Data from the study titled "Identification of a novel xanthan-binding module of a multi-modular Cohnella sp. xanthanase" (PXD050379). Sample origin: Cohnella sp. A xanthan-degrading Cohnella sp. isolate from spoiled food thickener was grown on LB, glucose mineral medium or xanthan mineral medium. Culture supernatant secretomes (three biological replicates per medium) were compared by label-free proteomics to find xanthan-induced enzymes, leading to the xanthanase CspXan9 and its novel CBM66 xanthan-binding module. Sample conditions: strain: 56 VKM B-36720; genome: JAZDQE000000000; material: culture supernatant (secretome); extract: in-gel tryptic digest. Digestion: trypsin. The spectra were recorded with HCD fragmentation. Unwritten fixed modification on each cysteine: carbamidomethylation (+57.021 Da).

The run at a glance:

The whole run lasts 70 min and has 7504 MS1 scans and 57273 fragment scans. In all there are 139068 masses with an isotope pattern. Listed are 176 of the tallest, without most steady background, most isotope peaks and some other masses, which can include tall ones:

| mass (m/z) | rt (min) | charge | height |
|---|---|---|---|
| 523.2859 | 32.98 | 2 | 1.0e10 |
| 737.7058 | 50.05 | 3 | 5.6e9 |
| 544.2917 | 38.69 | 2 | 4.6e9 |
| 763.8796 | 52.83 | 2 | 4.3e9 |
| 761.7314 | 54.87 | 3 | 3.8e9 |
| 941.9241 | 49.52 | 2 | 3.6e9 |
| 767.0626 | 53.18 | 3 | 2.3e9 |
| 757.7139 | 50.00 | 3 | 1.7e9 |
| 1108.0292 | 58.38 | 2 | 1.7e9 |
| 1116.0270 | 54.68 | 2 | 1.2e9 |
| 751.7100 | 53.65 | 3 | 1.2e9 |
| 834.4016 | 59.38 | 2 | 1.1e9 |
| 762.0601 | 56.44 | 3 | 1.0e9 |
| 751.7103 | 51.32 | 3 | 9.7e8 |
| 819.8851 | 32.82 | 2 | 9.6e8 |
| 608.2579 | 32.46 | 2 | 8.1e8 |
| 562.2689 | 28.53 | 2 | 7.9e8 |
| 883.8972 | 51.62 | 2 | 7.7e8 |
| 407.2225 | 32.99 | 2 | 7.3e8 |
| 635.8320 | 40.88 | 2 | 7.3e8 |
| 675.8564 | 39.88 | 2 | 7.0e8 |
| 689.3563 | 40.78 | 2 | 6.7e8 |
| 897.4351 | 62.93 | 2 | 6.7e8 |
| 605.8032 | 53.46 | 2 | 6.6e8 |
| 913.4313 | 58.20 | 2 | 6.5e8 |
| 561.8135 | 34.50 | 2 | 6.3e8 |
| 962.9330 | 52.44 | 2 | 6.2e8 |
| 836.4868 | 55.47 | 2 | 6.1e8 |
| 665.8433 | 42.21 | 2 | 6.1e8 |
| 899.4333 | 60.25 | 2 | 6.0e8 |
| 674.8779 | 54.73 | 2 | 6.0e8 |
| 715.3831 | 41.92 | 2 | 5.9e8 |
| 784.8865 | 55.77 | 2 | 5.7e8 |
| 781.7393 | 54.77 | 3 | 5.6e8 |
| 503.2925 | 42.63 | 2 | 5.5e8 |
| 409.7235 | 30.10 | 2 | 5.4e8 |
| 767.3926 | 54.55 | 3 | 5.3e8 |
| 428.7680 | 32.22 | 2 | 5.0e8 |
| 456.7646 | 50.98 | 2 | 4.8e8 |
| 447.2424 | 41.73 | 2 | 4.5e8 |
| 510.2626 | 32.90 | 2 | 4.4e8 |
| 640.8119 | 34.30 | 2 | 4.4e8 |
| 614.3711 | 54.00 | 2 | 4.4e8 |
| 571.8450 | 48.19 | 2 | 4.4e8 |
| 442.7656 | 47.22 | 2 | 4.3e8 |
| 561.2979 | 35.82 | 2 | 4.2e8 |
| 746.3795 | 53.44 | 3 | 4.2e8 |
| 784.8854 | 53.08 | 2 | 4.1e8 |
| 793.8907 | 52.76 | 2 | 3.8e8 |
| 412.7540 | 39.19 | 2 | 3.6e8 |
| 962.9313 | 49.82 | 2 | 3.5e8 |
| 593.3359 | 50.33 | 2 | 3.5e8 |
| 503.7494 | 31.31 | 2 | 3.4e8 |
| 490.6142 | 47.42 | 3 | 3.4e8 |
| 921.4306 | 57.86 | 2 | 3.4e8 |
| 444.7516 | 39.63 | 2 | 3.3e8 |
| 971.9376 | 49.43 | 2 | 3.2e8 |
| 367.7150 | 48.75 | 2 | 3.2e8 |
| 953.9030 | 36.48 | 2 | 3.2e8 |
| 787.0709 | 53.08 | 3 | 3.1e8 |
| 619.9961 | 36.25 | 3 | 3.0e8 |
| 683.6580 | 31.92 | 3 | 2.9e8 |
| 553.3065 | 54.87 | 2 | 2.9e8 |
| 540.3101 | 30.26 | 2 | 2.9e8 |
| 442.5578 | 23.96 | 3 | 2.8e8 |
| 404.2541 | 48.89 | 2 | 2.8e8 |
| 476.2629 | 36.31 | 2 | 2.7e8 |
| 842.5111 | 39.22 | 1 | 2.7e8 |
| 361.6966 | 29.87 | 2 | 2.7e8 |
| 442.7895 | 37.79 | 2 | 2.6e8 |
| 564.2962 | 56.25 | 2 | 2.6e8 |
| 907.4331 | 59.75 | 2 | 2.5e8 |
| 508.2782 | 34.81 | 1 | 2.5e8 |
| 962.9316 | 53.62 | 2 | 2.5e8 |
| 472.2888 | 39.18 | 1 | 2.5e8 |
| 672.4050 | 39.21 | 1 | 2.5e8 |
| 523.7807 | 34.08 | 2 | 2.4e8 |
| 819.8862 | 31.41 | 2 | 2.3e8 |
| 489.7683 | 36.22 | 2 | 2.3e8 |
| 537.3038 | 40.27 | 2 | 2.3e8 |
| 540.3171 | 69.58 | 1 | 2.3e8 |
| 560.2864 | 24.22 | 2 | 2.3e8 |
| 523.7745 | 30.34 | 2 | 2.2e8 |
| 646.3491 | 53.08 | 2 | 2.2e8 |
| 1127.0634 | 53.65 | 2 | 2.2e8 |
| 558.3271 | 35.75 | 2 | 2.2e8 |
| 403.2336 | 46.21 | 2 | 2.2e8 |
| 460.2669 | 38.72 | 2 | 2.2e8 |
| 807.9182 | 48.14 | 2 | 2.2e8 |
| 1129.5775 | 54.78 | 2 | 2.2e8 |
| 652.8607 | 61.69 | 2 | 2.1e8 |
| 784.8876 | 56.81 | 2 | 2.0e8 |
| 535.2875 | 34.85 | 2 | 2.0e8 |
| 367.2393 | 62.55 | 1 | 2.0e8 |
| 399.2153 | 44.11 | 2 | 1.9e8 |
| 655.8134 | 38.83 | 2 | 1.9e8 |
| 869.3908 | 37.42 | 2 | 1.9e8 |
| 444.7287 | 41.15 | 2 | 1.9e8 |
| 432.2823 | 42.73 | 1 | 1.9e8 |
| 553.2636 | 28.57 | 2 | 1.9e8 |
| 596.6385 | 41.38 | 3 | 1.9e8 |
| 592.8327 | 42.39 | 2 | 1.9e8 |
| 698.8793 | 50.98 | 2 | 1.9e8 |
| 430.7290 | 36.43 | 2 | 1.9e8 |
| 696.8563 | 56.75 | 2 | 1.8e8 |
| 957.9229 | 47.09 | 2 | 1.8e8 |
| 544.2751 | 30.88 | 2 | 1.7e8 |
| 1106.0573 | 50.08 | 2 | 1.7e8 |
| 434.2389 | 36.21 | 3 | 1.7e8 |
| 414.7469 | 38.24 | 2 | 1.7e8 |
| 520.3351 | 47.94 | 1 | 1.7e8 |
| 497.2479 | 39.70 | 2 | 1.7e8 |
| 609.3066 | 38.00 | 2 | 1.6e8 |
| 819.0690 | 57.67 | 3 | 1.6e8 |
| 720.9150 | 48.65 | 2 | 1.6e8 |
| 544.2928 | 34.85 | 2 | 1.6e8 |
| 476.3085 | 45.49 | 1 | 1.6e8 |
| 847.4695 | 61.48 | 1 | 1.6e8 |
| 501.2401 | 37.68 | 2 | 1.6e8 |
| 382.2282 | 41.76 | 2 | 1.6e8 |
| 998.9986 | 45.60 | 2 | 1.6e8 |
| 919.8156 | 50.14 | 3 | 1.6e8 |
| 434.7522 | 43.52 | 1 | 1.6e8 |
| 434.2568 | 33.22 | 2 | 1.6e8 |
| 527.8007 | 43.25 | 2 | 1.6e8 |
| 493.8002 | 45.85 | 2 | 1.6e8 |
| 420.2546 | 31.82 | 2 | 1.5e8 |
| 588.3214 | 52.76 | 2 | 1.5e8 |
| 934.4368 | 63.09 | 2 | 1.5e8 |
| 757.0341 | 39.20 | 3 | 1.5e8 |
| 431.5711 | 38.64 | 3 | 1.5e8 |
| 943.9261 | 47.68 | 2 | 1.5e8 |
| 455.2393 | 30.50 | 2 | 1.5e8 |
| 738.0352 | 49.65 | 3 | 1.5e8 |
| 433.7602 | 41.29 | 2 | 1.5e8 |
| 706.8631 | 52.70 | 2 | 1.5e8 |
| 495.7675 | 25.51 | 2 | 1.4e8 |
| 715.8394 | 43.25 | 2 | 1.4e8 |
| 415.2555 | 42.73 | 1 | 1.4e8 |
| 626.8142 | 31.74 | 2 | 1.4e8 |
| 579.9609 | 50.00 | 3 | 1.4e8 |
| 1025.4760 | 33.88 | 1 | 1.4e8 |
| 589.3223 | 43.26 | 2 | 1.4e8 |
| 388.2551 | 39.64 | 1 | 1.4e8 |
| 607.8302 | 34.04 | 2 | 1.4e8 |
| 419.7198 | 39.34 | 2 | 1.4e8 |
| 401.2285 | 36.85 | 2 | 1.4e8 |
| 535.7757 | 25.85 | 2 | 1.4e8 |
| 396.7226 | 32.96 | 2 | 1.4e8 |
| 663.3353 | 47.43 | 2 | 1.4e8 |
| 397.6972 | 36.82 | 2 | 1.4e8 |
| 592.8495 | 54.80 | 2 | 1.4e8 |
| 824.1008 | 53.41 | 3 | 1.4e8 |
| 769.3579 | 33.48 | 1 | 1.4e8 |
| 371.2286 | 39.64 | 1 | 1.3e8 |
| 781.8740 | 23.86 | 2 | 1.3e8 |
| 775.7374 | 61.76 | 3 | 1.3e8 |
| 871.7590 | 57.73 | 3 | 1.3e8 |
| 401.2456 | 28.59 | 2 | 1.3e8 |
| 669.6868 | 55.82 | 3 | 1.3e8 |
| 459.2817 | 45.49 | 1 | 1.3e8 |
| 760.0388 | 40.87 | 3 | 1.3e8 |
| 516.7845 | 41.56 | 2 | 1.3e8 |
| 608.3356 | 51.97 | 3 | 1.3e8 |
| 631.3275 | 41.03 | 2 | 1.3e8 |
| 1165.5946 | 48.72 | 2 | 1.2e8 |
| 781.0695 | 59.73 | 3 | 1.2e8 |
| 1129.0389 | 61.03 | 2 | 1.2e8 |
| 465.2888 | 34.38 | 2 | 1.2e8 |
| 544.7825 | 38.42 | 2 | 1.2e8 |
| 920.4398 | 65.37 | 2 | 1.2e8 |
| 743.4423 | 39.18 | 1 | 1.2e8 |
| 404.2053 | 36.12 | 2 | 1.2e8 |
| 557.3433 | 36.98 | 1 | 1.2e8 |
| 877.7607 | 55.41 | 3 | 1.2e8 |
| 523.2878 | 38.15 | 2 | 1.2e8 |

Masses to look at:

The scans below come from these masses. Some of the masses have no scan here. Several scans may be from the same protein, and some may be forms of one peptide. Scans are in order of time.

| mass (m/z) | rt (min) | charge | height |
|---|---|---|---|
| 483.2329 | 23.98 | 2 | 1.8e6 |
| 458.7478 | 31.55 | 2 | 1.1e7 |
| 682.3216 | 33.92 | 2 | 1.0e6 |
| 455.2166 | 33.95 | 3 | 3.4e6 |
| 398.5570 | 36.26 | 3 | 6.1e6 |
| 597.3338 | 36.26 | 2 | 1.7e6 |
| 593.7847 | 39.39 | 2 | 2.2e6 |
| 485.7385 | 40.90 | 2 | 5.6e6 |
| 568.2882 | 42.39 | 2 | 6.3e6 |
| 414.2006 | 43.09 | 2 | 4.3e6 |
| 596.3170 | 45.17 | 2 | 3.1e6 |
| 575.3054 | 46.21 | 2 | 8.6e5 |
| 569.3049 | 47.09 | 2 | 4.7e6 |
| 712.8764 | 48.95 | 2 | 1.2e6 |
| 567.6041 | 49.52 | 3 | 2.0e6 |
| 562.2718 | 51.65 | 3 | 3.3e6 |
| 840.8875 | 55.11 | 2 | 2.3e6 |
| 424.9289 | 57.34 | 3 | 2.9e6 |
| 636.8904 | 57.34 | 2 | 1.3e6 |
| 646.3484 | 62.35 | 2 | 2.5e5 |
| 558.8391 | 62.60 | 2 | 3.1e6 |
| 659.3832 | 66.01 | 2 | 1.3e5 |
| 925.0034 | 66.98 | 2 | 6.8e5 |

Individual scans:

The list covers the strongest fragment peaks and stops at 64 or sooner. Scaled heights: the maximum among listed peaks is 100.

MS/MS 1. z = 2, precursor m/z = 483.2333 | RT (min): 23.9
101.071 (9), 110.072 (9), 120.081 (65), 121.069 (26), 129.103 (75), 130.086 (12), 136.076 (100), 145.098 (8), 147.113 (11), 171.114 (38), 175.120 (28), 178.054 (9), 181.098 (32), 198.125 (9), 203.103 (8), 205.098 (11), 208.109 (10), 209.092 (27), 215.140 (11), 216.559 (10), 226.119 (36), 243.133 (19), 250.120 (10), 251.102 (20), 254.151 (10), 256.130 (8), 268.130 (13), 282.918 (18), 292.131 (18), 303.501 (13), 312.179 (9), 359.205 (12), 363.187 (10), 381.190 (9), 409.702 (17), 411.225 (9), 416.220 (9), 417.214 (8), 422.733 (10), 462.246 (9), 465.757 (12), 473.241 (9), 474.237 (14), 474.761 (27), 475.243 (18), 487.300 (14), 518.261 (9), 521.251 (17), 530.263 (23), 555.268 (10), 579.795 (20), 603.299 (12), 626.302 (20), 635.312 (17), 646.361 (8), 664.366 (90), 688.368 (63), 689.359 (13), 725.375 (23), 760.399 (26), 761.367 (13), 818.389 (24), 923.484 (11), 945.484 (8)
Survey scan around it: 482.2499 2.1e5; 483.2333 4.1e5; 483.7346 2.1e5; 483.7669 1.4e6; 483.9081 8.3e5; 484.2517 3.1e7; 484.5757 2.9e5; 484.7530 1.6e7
Ions assigned: 175.12 [y1], 312.18 [y2], 475.24 [y3], 603.30 [y4], 761.37 [y6], 381.19 [y6++], 818.39 [y7], 409.70 [y7++], 205.10 [b2], 474.24 [precursor-H2O++], 101.07 [immonium Q], 110.07 [immonium H], 120.08 [immonium F], 136.08 [immonium Y]
Call: FGGTQYHR [0.99]

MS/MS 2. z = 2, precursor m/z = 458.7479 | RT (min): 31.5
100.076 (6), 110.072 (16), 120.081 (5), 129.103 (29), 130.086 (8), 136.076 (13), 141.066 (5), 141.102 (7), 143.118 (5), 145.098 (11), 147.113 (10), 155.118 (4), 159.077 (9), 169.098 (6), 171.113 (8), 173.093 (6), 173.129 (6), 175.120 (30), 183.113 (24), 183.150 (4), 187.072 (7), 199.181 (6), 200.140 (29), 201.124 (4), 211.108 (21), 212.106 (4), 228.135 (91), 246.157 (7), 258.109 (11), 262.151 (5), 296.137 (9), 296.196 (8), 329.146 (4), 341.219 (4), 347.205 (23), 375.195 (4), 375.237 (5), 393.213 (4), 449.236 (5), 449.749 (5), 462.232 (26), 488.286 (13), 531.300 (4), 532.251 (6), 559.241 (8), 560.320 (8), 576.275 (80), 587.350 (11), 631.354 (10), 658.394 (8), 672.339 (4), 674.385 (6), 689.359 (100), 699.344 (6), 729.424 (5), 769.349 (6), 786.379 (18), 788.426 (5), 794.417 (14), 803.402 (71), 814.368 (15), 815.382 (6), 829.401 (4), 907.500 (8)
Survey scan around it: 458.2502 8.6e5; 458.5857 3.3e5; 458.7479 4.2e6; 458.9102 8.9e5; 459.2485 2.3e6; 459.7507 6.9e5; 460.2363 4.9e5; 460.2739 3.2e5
Ions assigned: 175.12 [y1], 246.16 [y2], 347.21 [y3], 462.23 [y4], 576.28 [y5], 689.36 [y6], 803.40 [y7], 228.14 [b2], 341.22 [b3], 672.34 [y6-NH3], 786.38 [y7-NH3], 211.11 [b2-NH3], 200.14 [a2], 145.10 [int. TA-CO], 173.09 [int. TA]
Call: ININDTAR [0.99]

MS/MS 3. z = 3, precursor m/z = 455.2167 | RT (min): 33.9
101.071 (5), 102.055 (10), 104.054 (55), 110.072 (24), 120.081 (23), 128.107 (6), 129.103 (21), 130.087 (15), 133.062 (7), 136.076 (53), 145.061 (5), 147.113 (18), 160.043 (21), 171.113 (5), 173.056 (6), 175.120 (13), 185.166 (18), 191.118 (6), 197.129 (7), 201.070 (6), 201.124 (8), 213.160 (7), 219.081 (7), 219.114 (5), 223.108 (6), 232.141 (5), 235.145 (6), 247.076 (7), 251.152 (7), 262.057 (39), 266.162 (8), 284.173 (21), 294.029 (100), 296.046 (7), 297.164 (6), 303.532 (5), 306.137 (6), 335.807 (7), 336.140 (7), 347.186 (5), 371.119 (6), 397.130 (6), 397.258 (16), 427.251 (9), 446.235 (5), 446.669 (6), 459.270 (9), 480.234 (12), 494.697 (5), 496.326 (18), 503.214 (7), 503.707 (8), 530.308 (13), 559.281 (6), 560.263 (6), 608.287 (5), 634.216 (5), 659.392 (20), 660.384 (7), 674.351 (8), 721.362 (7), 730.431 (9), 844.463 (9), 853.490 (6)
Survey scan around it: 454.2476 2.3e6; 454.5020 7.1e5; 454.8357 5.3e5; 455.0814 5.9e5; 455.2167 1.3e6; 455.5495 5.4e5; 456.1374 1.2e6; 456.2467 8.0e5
Ions assigned: 147.11 [y1], 284.17 [y2], 397.26 [y3], 496.33 [y4], 659.39 [y5], 730.43 [y6], 844.46 [y7], 247.08 [b2], 634.22 [b6], 129.10 [y1-H2O], 130.09 [y1-NH3], 266.16 [y2-H2O], 608.29 [y11-NH3++], 219.08 [a2], 102.06 [immonium E], 104.05 [immonium M], 110.07 [immonium H], 136.08 [immonium Y]
Call: MDGSENAYVIHK [0.99]

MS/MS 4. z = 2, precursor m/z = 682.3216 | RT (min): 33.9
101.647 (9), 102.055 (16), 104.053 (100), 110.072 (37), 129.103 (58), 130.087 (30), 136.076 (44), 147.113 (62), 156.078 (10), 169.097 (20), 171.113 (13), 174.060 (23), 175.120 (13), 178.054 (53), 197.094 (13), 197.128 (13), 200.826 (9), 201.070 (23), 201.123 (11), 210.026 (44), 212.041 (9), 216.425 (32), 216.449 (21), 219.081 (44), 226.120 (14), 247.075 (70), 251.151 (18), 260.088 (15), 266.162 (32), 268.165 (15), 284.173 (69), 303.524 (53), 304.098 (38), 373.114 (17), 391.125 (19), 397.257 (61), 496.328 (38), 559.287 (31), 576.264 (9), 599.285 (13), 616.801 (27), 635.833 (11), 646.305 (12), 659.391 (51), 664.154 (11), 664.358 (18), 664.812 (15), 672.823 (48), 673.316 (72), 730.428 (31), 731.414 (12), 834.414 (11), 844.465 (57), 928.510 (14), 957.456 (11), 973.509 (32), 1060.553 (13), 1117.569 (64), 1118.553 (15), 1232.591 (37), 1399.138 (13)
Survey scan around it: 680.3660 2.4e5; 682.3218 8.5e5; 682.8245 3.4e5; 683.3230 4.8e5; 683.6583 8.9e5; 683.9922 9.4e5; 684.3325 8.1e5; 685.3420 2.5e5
Same neutral mass as scan 3, at another charge and at about the same time. Shared peaks include scan 3's b2, y1, y2, y3, y4, y5, y6 and y7.
Ions assigned: 147.11 [y1], 284.17 [y2], 397.26 [y3], 496.33 [y4], 659.39 [y5], 730.43 [y6], 844.47 [y7], 973.51 [y8], 1060.55 [y9], 1117.57 [y10], 559.29 [y10++], 1232.59 [y11], 616.80 [y11++], 247.08 [b2], 304.10 [b3], 391.13 [b4], 129.10 [y1-H2O], 130.09 [y1-NH3], 266.16 [y2-H2O], 373.11 [b4-H2O], 219.08 [a2], 673.32 [precursor-H2O++], 251.15 [int. IH], 260.09 [int. DGS], 102.06 [immonium E], 104.05 [immonium M], 110.07 [immonium H], 136.08 [immonium Y]
Call: MDGSENAYVIHK [0.99]

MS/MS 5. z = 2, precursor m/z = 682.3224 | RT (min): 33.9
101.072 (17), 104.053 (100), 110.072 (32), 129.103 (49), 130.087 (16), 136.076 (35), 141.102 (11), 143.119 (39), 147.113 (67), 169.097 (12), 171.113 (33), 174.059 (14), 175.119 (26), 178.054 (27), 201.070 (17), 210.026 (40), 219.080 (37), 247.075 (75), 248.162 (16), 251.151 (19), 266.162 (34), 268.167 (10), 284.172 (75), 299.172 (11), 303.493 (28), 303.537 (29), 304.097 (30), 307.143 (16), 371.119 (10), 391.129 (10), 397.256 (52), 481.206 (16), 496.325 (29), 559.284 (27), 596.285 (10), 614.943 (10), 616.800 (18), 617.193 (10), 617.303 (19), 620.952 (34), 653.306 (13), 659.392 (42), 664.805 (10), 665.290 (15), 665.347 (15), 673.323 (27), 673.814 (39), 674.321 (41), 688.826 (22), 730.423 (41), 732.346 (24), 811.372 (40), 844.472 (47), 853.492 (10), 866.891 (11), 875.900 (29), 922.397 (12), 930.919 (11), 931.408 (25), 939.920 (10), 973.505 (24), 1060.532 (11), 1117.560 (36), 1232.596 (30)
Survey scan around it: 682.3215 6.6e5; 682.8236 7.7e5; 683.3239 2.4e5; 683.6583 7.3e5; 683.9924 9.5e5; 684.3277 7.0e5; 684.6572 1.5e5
The same precursor as scan 4 and at about the same time. Shared peaks include scan 4's y6, y7, y8, y9, y10, y10++, y11 and y11++.
Ions assigned: 147.11 [y1], 284.17 [y2], 397.26 [y3], 496.33 [y4], 659.39 [y5], 730.42 [y6], 844.47 [y7], 973.51 [y8], 1060.53 [y9], 1117.56 [y10], 559.28 [y10++], 1232.60 [y11], 616.80 [y11++], 247.08 [b2], 304.10 [b3], 391.13 [b4], 129.10 [y1-H2O], 130.09 [y1-NH3], 266.16 [y2-H2O], 617.19 [b6-NH3], 219.08 [a2], 673.32 [precursor-H2O++], 673.81 [precursor-NH3++], 251.15 [int. IH], 104.05 [immonium M], 110.07 [immonium H], 136.08 [immonium Y], 617.30 [y11++ isotope], 674.32 [precursor-NH3++ isotope]
Call: MDGSENAYVIHK [0.99]

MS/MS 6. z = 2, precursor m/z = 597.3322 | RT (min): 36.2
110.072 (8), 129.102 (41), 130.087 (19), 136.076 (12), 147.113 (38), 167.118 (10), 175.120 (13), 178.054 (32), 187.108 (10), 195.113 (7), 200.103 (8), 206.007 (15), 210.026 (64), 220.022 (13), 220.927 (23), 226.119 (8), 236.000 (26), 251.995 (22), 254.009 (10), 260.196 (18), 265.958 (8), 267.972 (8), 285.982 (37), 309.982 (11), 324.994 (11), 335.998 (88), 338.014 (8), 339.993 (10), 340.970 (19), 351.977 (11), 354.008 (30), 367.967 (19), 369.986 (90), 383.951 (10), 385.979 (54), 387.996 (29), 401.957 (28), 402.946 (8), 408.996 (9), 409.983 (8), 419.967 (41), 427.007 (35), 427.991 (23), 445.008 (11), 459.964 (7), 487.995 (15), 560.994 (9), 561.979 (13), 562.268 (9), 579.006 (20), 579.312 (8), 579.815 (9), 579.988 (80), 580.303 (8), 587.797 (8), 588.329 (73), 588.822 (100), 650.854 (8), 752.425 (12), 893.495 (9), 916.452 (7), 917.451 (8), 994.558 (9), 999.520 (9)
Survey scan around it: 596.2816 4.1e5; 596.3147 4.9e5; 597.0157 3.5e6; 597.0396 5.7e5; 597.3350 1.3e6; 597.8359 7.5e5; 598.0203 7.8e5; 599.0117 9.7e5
Ions assigned: 147.11 [y1], 260.20 [y2], 752.43 [y6], 994.56 [y8], 200.10 [b2], 129.10 [y1-H2O], 130.09 [y1-NH3], 916.45 [b8-H2O], 588.33 [precursor-H2O++], 588.82 [precursor-NH3++], 136.08 [immonium Y], 917.45 [b8-H2O isotope]
Call: QANKYESILK [0.90]

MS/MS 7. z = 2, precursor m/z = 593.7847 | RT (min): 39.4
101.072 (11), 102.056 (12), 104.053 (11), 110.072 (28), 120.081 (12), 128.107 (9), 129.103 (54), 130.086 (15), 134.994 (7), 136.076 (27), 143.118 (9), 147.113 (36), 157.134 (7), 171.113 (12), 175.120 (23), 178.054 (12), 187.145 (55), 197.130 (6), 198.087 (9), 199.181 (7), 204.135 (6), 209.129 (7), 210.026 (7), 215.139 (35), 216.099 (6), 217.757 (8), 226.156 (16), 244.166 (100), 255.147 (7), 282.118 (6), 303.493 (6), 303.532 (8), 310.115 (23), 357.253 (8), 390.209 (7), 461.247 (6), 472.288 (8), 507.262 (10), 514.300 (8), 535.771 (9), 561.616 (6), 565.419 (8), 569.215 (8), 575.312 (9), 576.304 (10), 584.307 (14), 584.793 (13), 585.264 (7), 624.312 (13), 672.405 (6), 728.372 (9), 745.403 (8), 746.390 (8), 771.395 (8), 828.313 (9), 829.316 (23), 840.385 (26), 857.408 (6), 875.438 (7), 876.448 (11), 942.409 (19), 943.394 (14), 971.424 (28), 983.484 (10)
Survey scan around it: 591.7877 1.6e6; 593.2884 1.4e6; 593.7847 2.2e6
Ions assigned: 175.12 [y1], 390.21 [y3], 461.25 [y4], 624.31 [y5], 971.42 [y8], 215.14 [b2], 197.13 [b2-H2O], 187.15 [a2], 102.06 [immonium E], 104.05 [immonium M], 136.08 [immonium Y]
Call: TLM(+15.99)AEYATNR as its M+1 isotope [0.99]

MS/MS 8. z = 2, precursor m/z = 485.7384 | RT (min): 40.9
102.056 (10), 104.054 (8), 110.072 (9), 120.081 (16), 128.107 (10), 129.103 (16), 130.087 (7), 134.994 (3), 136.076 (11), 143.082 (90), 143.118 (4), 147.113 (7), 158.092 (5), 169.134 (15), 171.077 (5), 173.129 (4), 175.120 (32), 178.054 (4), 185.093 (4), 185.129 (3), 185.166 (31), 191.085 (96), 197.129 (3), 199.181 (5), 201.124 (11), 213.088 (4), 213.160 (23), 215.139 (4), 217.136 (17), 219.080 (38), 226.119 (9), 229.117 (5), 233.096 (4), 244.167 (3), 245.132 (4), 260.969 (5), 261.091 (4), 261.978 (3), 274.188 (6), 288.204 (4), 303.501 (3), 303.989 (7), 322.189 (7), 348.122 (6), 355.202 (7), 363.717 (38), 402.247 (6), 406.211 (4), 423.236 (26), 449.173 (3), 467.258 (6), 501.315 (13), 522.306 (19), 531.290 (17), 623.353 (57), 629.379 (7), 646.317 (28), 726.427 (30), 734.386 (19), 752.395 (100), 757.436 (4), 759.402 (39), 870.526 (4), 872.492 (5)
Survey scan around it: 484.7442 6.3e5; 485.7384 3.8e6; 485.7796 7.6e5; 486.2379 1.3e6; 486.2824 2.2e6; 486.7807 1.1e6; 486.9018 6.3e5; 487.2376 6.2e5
Ions assigned: 175.12 [y1], 322.19 [y2], 423.24 [y3], 522.31 [y4], 233.10 [b2], 449.17 [b4], 158.09 [y1-NH3], 406.21 [y3-NH3], 102.06 [immonium E], 104.05 [immonium M], 120.08 [immonium F]
Call: TMESVTFR [0.75]; something unlisted [0.25]

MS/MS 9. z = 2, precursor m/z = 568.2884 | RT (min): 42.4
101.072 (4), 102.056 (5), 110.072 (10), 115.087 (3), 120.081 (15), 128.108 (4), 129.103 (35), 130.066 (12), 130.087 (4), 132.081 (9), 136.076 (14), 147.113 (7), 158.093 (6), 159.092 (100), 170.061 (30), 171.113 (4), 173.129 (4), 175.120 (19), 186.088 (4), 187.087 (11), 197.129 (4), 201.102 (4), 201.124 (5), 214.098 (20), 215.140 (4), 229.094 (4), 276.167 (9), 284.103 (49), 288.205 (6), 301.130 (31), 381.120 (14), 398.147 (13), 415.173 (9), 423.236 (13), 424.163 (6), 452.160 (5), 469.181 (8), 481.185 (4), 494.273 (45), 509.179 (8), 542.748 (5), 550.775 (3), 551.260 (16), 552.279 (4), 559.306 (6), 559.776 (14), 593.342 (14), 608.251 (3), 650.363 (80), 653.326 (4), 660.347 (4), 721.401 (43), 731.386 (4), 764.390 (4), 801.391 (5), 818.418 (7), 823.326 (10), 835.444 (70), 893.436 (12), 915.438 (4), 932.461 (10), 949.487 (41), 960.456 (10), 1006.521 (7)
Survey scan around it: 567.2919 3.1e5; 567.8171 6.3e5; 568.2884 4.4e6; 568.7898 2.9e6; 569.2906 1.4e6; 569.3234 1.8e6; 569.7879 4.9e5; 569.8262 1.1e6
Ions assigned: 175.12 [y1], 276.17 [y2], 423.24 [y3], 494.27 [y4], 593.34 [y5], 650.36 [y6], 721.40 [y7], 835.44 [y8], 949.49 [y9], 301.13 [b2], 415.17 [b3], 158.09 [y1-NH3], 818.42 [y8-NH3], 932.46 [y9-NH3], 284.10 [b2-NH3], 398.15 [b3-NH3], 469.18 [b4-NH3], 559.78 [precursor-NH3++], 171.11 [int. VA], 186.09 [int. NA], 229.09 [int. NN], 120.08 [immonium F], 159.09 [immonium W]
Call: WNNAGVAFTR [0.99]

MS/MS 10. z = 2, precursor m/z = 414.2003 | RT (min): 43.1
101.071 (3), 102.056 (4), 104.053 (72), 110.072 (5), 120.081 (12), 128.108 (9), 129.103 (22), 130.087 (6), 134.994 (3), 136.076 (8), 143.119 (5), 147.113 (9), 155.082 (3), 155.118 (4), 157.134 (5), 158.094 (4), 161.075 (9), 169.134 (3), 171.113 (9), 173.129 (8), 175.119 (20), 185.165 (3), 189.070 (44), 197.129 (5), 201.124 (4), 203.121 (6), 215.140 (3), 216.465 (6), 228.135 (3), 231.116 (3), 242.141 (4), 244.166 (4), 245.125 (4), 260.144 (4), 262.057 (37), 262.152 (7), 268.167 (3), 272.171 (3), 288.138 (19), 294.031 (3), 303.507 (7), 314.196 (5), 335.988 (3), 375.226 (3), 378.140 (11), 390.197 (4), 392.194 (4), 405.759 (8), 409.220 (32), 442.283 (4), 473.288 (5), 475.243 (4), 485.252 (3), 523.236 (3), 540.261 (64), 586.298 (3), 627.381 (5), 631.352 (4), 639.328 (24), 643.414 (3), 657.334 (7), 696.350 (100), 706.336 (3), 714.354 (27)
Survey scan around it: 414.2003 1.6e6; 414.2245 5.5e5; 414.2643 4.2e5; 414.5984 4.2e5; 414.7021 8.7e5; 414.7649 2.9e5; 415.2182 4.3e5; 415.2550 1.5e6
Ions assigned: 175.12 [y1], 262.15 [y2], 409.22 [y3], 540.26 [y4], 639.33 [y5], 696.35 [y6], 189.07 [b2], 288.14 [b3], 158.09 [y1-NH3], 245.13 [y2-NH3], 392.19 [y3-NH3], 523.24 [y4-NH3], 161.08 [a2], 260.14 [a3], 203.12 [int. VM-CO], 231.12 [int. VM], 104.05 [immonium M], 120.08 [immonium F]
Call: MGVMFSR [0.99]

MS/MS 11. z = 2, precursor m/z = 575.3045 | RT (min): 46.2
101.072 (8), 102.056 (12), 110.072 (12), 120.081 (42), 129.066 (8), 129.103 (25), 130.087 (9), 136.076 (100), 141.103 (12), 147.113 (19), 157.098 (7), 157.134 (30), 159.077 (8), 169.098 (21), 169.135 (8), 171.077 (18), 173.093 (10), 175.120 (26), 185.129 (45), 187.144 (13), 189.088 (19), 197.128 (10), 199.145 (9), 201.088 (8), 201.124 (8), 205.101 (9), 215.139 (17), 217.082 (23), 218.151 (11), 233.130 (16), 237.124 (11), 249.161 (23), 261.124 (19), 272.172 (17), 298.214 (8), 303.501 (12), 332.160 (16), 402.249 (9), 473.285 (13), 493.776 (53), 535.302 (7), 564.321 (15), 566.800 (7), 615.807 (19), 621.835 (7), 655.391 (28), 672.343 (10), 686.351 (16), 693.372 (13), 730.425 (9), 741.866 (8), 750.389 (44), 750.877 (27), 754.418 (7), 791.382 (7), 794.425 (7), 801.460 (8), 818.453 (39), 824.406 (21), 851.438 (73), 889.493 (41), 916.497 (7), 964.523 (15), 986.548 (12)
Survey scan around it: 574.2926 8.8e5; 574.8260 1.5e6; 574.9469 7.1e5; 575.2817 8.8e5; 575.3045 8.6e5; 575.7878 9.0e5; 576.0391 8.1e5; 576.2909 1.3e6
Ions assigned: 175.12 [y1], 272.17 [y2], 655.39 [y6], 818.45 [y7], 889.49 [y8], 986.55 [y9], 493.78 [y9++], 261.12 [b2], 332.16 [b3], 233.13 [a2], 566.80 [precursor-NH3++], 136.08 [immonium Y]
Call: YPAYGNLVPR [0.90]

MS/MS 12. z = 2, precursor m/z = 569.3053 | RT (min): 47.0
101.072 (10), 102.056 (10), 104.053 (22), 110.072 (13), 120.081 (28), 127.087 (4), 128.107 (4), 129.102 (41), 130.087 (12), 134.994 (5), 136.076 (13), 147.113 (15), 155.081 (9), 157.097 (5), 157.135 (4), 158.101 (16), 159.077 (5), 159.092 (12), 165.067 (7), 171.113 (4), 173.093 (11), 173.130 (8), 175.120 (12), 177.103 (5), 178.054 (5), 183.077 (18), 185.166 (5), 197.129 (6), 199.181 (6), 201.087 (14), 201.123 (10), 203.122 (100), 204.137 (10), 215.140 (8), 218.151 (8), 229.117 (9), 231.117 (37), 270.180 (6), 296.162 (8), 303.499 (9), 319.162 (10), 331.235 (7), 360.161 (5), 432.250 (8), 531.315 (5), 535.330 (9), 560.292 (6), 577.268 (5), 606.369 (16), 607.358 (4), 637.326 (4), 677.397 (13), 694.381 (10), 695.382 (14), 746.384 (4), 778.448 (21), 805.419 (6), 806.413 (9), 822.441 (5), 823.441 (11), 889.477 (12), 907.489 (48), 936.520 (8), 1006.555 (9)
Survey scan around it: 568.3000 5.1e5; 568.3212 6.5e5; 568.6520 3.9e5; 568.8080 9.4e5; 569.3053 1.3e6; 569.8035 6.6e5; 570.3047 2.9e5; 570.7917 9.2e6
Ions assigned: 147.11 [y1], 218.15 [y2], 331.24 [y3], 535.33 [y5], 606.37 [y6], 677.40 [y7], 778.45 [y8], 907.49 [y9], 1006.56 [y10], 231.12 [b2], 360.16 [b3], 129.10 [y1-H2O], 130.09 [y1-NH3], 201.12 [y2-NH3], 889.48 [y9-H2O], 203.12 [a2], 560.29 [precursor-H2O++], 155.08 [int. TA-H2O], 173.09 [int. TA], 229.12 [int. VE], 102.06 [immonium E], 104.05 [immonium M], 120.08 [immonium F]
Call: MVETAAGFLAK [0.99]

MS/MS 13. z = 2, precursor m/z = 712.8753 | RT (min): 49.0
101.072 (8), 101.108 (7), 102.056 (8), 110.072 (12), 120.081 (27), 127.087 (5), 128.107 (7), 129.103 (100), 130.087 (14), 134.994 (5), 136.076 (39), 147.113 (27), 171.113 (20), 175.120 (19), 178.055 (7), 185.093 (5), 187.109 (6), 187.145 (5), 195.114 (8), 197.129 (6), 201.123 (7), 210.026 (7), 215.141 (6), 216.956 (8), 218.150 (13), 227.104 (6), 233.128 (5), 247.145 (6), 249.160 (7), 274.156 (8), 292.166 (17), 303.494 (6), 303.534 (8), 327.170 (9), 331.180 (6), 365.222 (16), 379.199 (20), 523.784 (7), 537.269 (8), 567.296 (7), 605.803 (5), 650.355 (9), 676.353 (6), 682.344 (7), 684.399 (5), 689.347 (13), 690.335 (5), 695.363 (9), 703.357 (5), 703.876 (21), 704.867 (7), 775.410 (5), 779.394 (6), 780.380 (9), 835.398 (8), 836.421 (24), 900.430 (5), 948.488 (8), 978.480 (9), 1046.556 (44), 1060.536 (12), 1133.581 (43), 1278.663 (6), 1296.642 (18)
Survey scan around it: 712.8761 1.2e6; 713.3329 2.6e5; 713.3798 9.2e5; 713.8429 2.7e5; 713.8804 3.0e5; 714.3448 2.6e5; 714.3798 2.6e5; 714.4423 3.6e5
Ions assigned: 147.11 [y1], 218.15 [y2], 365.22 [y3], 537.27 [y5], 650.36 [y6], 779.39 [y7], 836.42 [y8], 1046.56 [y10], 523.78 [y10++], 1133.58 [y11], 567.30 [y11++], 1296.64 [y12], 292.17 [b2], 379.20 [b3], 775.41 [b7], 1060.54 [b10], 129.10 [y1-H2O], 130.09 [y1-NH3], 201.12 [y2-NH3], 274.16 [b2-H2O], 101.11 [a1], 703.88 [precursor-H2O++], 171.11 [int. IG], 185.09 [int. SP], 102.06 [immonium E], 120.08 [immonium F], 136.08 [immonium Y]
Call: KYSPIGELGDFAK [0.99]

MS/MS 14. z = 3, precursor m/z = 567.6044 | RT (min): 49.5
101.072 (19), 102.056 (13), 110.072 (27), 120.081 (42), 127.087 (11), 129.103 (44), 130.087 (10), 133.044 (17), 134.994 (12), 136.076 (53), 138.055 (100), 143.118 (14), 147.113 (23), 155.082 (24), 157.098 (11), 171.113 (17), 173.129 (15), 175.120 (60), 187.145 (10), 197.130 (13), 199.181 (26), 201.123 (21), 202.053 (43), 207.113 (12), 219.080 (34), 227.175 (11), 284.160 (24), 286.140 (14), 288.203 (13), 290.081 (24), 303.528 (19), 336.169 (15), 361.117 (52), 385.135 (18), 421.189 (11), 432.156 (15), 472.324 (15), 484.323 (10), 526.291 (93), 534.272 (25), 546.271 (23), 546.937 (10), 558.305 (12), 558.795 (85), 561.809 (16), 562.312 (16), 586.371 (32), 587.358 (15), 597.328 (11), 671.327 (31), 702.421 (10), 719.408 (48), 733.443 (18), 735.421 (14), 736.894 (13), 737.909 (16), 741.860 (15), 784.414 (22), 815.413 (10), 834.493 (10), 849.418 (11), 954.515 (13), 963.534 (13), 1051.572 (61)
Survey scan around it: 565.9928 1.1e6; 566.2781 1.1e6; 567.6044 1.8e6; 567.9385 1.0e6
Ions assigned: 175.12 [y1], 421.19 [y3], 534.27 [y4], 671.33 [y5], 336.17 [y5++], 784.41 [y6], 954.52 [y8], 1051.57 [y9], 526.29 [y9++], 561.81 [y10++], 597.33 [y11++], 741.86 [y13++], 219.08 [b2], 155.08 [b2-CH4SO], 546.27 [precursor-CH4SO+++], 361.12 [int. CEA], 432.16 [int. CEAA], 102.06 [immonium E], 110.07 [immonium H], 133.04 [immonium C(cam)], 562.31 [y10++ isotope]
Call: AM(+15.99)CEAAPGIIHLMDR [0.99]

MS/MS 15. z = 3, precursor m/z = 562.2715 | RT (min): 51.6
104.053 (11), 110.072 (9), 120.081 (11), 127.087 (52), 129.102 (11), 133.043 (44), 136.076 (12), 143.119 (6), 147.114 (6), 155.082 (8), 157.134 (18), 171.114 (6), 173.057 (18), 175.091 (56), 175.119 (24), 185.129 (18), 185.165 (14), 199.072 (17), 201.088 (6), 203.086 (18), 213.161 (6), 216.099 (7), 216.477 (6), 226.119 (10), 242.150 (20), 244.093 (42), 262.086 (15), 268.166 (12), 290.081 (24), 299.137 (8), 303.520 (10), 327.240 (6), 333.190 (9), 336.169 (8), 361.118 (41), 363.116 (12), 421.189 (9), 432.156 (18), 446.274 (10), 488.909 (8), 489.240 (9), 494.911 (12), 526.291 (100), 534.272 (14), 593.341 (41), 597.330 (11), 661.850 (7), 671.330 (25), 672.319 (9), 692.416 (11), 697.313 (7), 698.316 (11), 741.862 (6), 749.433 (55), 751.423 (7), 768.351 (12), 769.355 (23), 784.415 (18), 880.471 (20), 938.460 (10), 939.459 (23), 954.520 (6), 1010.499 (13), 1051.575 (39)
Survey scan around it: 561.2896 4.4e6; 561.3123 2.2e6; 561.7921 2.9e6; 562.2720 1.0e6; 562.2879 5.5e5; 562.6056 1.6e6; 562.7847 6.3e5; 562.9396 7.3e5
Against scan 14, this peptide measures about 16.00 Da lighter. Recurring here: scan 14's y5, y5++, y6, y8, y9, y9++, y11++ and y13++. Shifted by that mass: scan 14's b2 to 203.09.
Ions assigned: 175.12 [y1], 421.19 [y3], 534.27 [y4], 671.33 [y5], 336.17 [y5++], 784.42 [y6], 954.52 [y8], 1051.58 [y9], 526.29 [y9++], 597.33 [y11++], 661.85 [y12++], 741.86 [y13++], 494.91 [y13+++], 203.09 [b2], 363.12 [b3], 880.47 [y7-NH3], 175.09 [a2], 226.12 [int. APG], 268.17 [int. PGI], 361.12 [int. CEA], 432.16 [int. CEAA], 104.05 [immonium M], 110.07 [immonium H], 133.04 [immonium C(cam)]
Call: AMCEAAPGIIHLMDR [0.99]

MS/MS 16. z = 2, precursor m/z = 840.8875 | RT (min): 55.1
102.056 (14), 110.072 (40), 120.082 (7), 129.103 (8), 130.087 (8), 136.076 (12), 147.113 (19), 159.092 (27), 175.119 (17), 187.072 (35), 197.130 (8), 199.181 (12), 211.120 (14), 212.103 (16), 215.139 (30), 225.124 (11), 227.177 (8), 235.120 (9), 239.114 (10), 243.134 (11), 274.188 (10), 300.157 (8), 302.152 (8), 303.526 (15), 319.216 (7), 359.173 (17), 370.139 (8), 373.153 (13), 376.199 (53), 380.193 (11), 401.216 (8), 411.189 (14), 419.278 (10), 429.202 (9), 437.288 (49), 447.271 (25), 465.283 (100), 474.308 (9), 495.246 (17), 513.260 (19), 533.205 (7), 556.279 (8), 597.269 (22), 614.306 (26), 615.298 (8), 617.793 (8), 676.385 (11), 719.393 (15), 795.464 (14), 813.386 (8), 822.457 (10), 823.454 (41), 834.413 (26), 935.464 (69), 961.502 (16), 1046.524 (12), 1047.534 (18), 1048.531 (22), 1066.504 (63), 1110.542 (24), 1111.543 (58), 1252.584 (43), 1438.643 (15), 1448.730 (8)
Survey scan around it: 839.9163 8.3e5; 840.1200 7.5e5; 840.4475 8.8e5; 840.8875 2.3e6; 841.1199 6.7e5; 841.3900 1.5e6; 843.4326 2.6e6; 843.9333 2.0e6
Ions assigned: 175.12 [y1], 274.19 [y2], 474.31 [y4], 719.39 [y6], 834.41 [y7], 935.46 [y8], 1066.50 [y9], 1252.58 [y10], 1438.64 [y12], 243.13 [b2], 300.16 [b3], 429.20 [b4], 617.79 [y10-H2O++], 225.12 [b2-H2O], 411.19 [b4-H2O], 597.27 [b5-H2O], 102.06 [a1], 215.14 [a2], 373.15 [int. GEW], 159.09 [immonium W]
Call: ELGEWMTN(+0.98)NMTVVR [0.95]

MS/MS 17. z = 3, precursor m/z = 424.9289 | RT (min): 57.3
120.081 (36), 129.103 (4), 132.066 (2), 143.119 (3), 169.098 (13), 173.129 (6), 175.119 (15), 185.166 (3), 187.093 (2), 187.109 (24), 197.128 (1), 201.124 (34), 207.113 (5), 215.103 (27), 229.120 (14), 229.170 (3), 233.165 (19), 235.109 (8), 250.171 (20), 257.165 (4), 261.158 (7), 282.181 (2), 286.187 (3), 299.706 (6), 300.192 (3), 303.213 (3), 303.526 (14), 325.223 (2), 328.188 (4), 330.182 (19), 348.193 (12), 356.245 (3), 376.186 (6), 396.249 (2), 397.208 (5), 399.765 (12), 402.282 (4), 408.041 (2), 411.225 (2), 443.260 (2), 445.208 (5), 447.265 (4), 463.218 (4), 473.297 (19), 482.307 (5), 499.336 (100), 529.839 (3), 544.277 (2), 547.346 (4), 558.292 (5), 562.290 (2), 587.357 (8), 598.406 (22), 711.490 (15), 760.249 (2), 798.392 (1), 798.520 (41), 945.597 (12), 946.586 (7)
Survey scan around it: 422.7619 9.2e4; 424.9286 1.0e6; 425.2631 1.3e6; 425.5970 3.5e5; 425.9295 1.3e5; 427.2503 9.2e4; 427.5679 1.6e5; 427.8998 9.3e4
Ions assigned: 175.12 [y1], 303.21 [y2], 402.28 [y3], 499.34 [y4], 250.17 [y4++], 598.41 [y5], 299.71 [y5++], 711.49 [y6], 356.25 [y6++], 798.52 [y7], 399.77 [y7++], 945.60 [y8], 473.30 [y8++], 529.84 [y9++], 587.36 [y10++], 215.10 [b2], 328.19 [b3], 562.29 [b5], 286.19 [y2-NH3], 482.31 [y4-NH3], 544.28 [b5-H2O], 187.11 [a2], 300.19 [a3], 173.13 [int. SL-CO], 197.13 [int. VP], 201.12 [int. SL], 207.11 [int. FS-CO], 229.12 [int. DL], 233.17 [int. LF-CO], 235.11 [int. FS], 261.16 [int. LF], 325.22 [int. PVK], 330.18 [int. LFS-H2O], 348.19 [int. LFS], 376.19 [int. DLF], 463.22 [int. DLFS], 120.08 [immonium F]
Call: VDLFSLVPVKR [0.99]

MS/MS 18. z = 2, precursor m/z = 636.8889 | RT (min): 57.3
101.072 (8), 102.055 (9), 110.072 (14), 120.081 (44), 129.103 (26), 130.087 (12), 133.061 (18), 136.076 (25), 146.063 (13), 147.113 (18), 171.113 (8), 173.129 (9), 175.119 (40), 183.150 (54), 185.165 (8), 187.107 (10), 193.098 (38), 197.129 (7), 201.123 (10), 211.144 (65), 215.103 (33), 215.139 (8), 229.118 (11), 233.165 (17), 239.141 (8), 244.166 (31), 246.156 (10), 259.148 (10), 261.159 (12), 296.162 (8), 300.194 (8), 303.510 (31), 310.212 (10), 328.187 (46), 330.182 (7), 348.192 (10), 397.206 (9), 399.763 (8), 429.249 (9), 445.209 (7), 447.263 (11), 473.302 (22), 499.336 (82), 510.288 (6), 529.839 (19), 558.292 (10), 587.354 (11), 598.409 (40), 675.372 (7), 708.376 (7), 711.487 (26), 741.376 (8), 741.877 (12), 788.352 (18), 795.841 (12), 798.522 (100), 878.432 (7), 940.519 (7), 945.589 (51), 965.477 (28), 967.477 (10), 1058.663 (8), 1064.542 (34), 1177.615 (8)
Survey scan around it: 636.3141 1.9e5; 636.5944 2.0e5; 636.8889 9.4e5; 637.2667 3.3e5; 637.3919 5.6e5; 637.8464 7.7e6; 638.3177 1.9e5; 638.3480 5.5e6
The same neutral mass as scan 17, at another charge and at about the same time. The peaks in common include that scan's y5, y6, y7, y7++, y8, y8++, y9++ and y10++.
Ions assigned: 175.12 [y1], 499.34 [y4], 598.41 [y5], 711.49 [y6], 798.52 [y7], 399.76 [y7++], 945.59 [y8], 473.30 [y8++], 1058.66 [y9], 529.84 [y9++], 587.35 [y10++], 215.10 [b2], 328.19 [b3], 675.37 [b6], 187.11 [a2], 300.19 [a3], 173.13 [int. SL-CO], 197.13 [int. VP], 201.12 [int. SL], 229.12 [int. DL], 233.17 [int. LF-CO], 261.16 [int. LF], 310.21 [int. LVP], 330.18 [int. LFS-H2O], 348.19 [int. LFS], 447.26 [int. FSLV], 120.08 [immonium F]
Call: VDLFSLVPVKR [0.99]

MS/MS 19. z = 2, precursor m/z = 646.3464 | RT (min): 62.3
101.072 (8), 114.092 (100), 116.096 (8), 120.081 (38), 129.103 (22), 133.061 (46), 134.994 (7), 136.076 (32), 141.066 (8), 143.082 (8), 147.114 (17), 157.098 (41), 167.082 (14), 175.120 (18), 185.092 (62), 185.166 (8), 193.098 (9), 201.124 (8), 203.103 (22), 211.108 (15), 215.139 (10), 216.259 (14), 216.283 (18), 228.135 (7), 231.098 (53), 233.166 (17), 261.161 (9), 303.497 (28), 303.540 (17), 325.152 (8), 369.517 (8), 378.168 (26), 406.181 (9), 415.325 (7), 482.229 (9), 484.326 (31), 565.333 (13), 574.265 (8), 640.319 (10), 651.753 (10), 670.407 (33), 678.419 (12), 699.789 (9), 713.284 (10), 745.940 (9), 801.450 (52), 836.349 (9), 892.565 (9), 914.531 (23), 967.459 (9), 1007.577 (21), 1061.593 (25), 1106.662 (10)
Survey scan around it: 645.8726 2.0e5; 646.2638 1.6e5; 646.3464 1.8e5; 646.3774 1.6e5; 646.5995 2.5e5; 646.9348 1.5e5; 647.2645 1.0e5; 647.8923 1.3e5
Ions assigned: 175.12 [y1], 484.33 [y4], 670.41 [y5], 801.45 [y6], 914.53 [y7], 1061.59 [y8], 231.10 [b2], 378.17 [b3], 203.10 [a2], 120.08 [immonium F]
Call: TEFIMWPIVR [0.90]

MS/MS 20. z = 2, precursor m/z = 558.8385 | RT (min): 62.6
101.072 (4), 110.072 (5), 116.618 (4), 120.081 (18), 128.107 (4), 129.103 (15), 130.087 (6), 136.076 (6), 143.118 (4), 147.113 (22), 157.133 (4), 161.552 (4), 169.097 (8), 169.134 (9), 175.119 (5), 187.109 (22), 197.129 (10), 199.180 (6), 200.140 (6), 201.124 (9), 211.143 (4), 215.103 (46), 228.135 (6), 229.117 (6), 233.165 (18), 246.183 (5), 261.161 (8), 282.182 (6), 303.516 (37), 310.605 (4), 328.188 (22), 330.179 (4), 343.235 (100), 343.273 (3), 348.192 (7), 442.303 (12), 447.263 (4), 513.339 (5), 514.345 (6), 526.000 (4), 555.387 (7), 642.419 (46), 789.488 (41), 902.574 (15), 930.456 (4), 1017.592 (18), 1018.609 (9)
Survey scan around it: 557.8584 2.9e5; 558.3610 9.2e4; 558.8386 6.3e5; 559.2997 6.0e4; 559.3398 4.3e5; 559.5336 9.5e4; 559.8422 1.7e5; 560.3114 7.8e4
Compared with scan 18, this peptide measures about 156.10 Da lighter. Shared peaks include that scan's b2 and b3. Moved by the same mass: that scan's y4 to 343.24 (y3 here), y5 to 442.30 (y4 here), y6 to 555.39 (y5 here), y7 to 642.42 (y6 here), y8 to 789.49 (y7 here).
Ions assigned: 147.11 [y1], 246.18 [y2], 343.24 [y3], 442.30 [y4], 555.39 [y5], 642.42 [y6], 789.49 [y7], 902.57 [y8], 1017.59 [y9], 215.10 [b2], 328.19 [b3], 129.10 [y1-H2O], 130.09 [y1-NH3], 187.11 [a2], 169.13 [int. VP-CO], 197.13 [int. VP], 201.12 [int. SL], 229.12 [int. DL], 233.17 [int. LF-CO], 261.16 [int. LF], 330.18 [int. LFS-H2O], 348.19 [int. LFS], 447.26 [int. FSLV], 120.08 [immonium F]
Call: VDLFSLVPVK [0.99]

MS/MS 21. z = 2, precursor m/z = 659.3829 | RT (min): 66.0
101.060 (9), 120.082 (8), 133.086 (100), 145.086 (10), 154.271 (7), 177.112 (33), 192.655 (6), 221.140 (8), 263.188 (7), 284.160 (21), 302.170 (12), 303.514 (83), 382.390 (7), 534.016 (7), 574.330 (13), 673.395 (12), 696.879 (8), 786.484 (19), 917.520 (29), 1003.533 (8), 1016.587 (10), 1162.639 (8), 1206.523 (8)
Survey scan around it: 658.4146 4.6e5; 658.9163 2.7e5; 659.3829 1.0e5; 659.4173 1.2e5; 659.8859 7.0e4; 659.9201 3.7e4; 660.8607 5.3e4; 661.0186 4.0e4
Ions assigned: 574.33 [y6], 673.40 [y7], 786.48 [y8], 917.52 [y9], 1016.59 [y10], 302.17 [b3], 284.16 [b3-H2O]
Call: STLVMLVSALAGR [0.90]

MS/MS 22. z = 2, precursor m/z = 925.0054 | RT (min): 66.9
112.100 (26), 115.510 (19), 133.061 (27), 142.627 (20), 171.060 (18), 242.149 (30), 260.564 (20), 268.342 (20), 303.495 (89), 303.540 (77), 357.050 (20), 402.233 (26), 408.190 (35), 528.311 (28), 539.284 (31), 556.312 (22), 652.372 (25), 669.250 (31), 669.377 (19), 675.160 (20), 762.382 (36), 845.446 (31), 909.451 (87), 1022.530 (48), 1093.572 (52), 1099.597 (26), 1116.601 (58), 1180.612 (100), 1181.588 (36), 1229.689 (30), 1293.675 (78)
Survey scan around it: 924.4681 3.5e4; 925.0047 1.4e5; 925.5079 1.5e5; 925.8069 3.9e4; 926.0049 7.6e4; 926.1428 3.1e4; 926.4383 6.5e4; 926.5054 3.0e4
Ions assigned: 402.23 [y4], 762.38 [y8], 909.45 [y9], 1022.53 [y10], 1093.57 [y11], 1180.61 [y12], 1293.68 [y13], 242.15 [b3], 556.31 [b6], 845.45 [y9-CH4SO], 1116.60 [y12-CH4SO], 1229.69 [y13-CH4SO], 539.28 [b6-NH3], 652.37 [b7-NH3], 528.31 [a6]
Call: LGANSLLSAIFGGM(+15.99)VTGPK [0.90]

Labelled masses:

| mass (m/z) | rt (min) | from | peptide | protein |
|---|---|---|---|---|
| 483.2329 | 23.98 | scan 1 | FGGTQYHR | sdhA |
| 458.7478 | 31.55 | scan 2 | ININDTAR | sdhA |
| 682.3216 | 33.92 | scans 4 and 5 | MDGSENAYVIHK | sdhA |
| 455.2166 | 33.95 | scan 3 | MDGSENAYVIHK | sdhA |
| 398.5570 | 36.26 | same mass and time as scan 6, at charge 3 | QANKYESILK | sdhA |
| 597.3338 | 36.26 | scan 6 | QANKYESILK | sdhA |
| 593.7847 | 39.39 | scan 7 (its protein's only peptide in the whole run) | TLM(+15.99)AEYATNR as its M+1 isotope | gyrA (rests on one peptide) |
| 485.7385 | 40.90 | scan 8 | TMESVTFR (uncertain) | a variant or close relative of sdhA, if the peptide is right |
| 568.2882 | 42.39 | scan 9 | WNNAGVAFTR | sdhA |
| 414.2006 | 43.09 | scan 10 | MGVMFSR | sdhA |
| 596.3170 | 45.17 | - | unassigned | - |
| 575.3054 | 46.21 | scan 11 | YPAYGNLVPR | sdhA |
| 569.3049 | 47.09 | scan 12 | MVETAAGFLAK | AbrB family transcriptional regulator (Stage V sporulation protein T) (A0A3D9IRW5) |
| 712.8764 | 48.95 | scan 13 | KYSPIGELGDFAK | AbrB family transcriptional regulator (Stage V sporulation protein T) (A0A3D9IRW5) |
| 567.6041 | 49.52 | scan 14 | AM(+15.99)CEAAPGIIHLMDR | sdhA |
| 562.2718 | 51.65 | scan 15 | AMCEAAPGIIHLMDR | sdhA |
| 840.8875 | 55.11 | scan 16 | ELGEWMTN(+0.98)NMTVVR | sdhA |
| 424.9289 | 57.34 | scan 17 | VDLFSLVPVKR | sdhA |
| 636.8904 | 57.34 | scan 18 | VDLFSLVPVKR | sdhA |
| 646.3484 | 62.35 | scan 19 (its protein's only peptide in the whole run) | TEFIMWPIVR | lepB (rests on one peptide) |
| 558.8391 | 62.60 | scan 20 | VDLFSLVPVK | sdhA |
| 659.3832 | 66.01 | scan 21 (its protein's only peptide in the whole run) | STLVMLVSALAGR | queA (rests on one peptide) |
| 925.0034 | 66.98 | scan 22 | LGANSLLSAIFGGM(+15.99)VTGPK | sdhA |

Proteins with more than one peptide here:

- Scans 1, 2, 3, 4, 5, 6, 9, 10, 11, 14, 15, 16, 17, 18, 20 and 22: 12 peptides of succinate dehydrogenase (sdhA, A0ABT6TDD2, Cohnella hashimotonis). These scans cover residues 29-39, 84-105, 116-123, 276-285, 387-405, 432-467 and 489-506 of its 585 residues. Scan 8 may belong here too.
- Scans 12 and 13: 2 peptides of AbrB family transcriptional regulator (Stage V sporulation protein T) (DFP98_12265, A0A3D9IRW5, Cohnella phaseoli). These scans cover residues 48-60 and 166-176 of its 180 residues.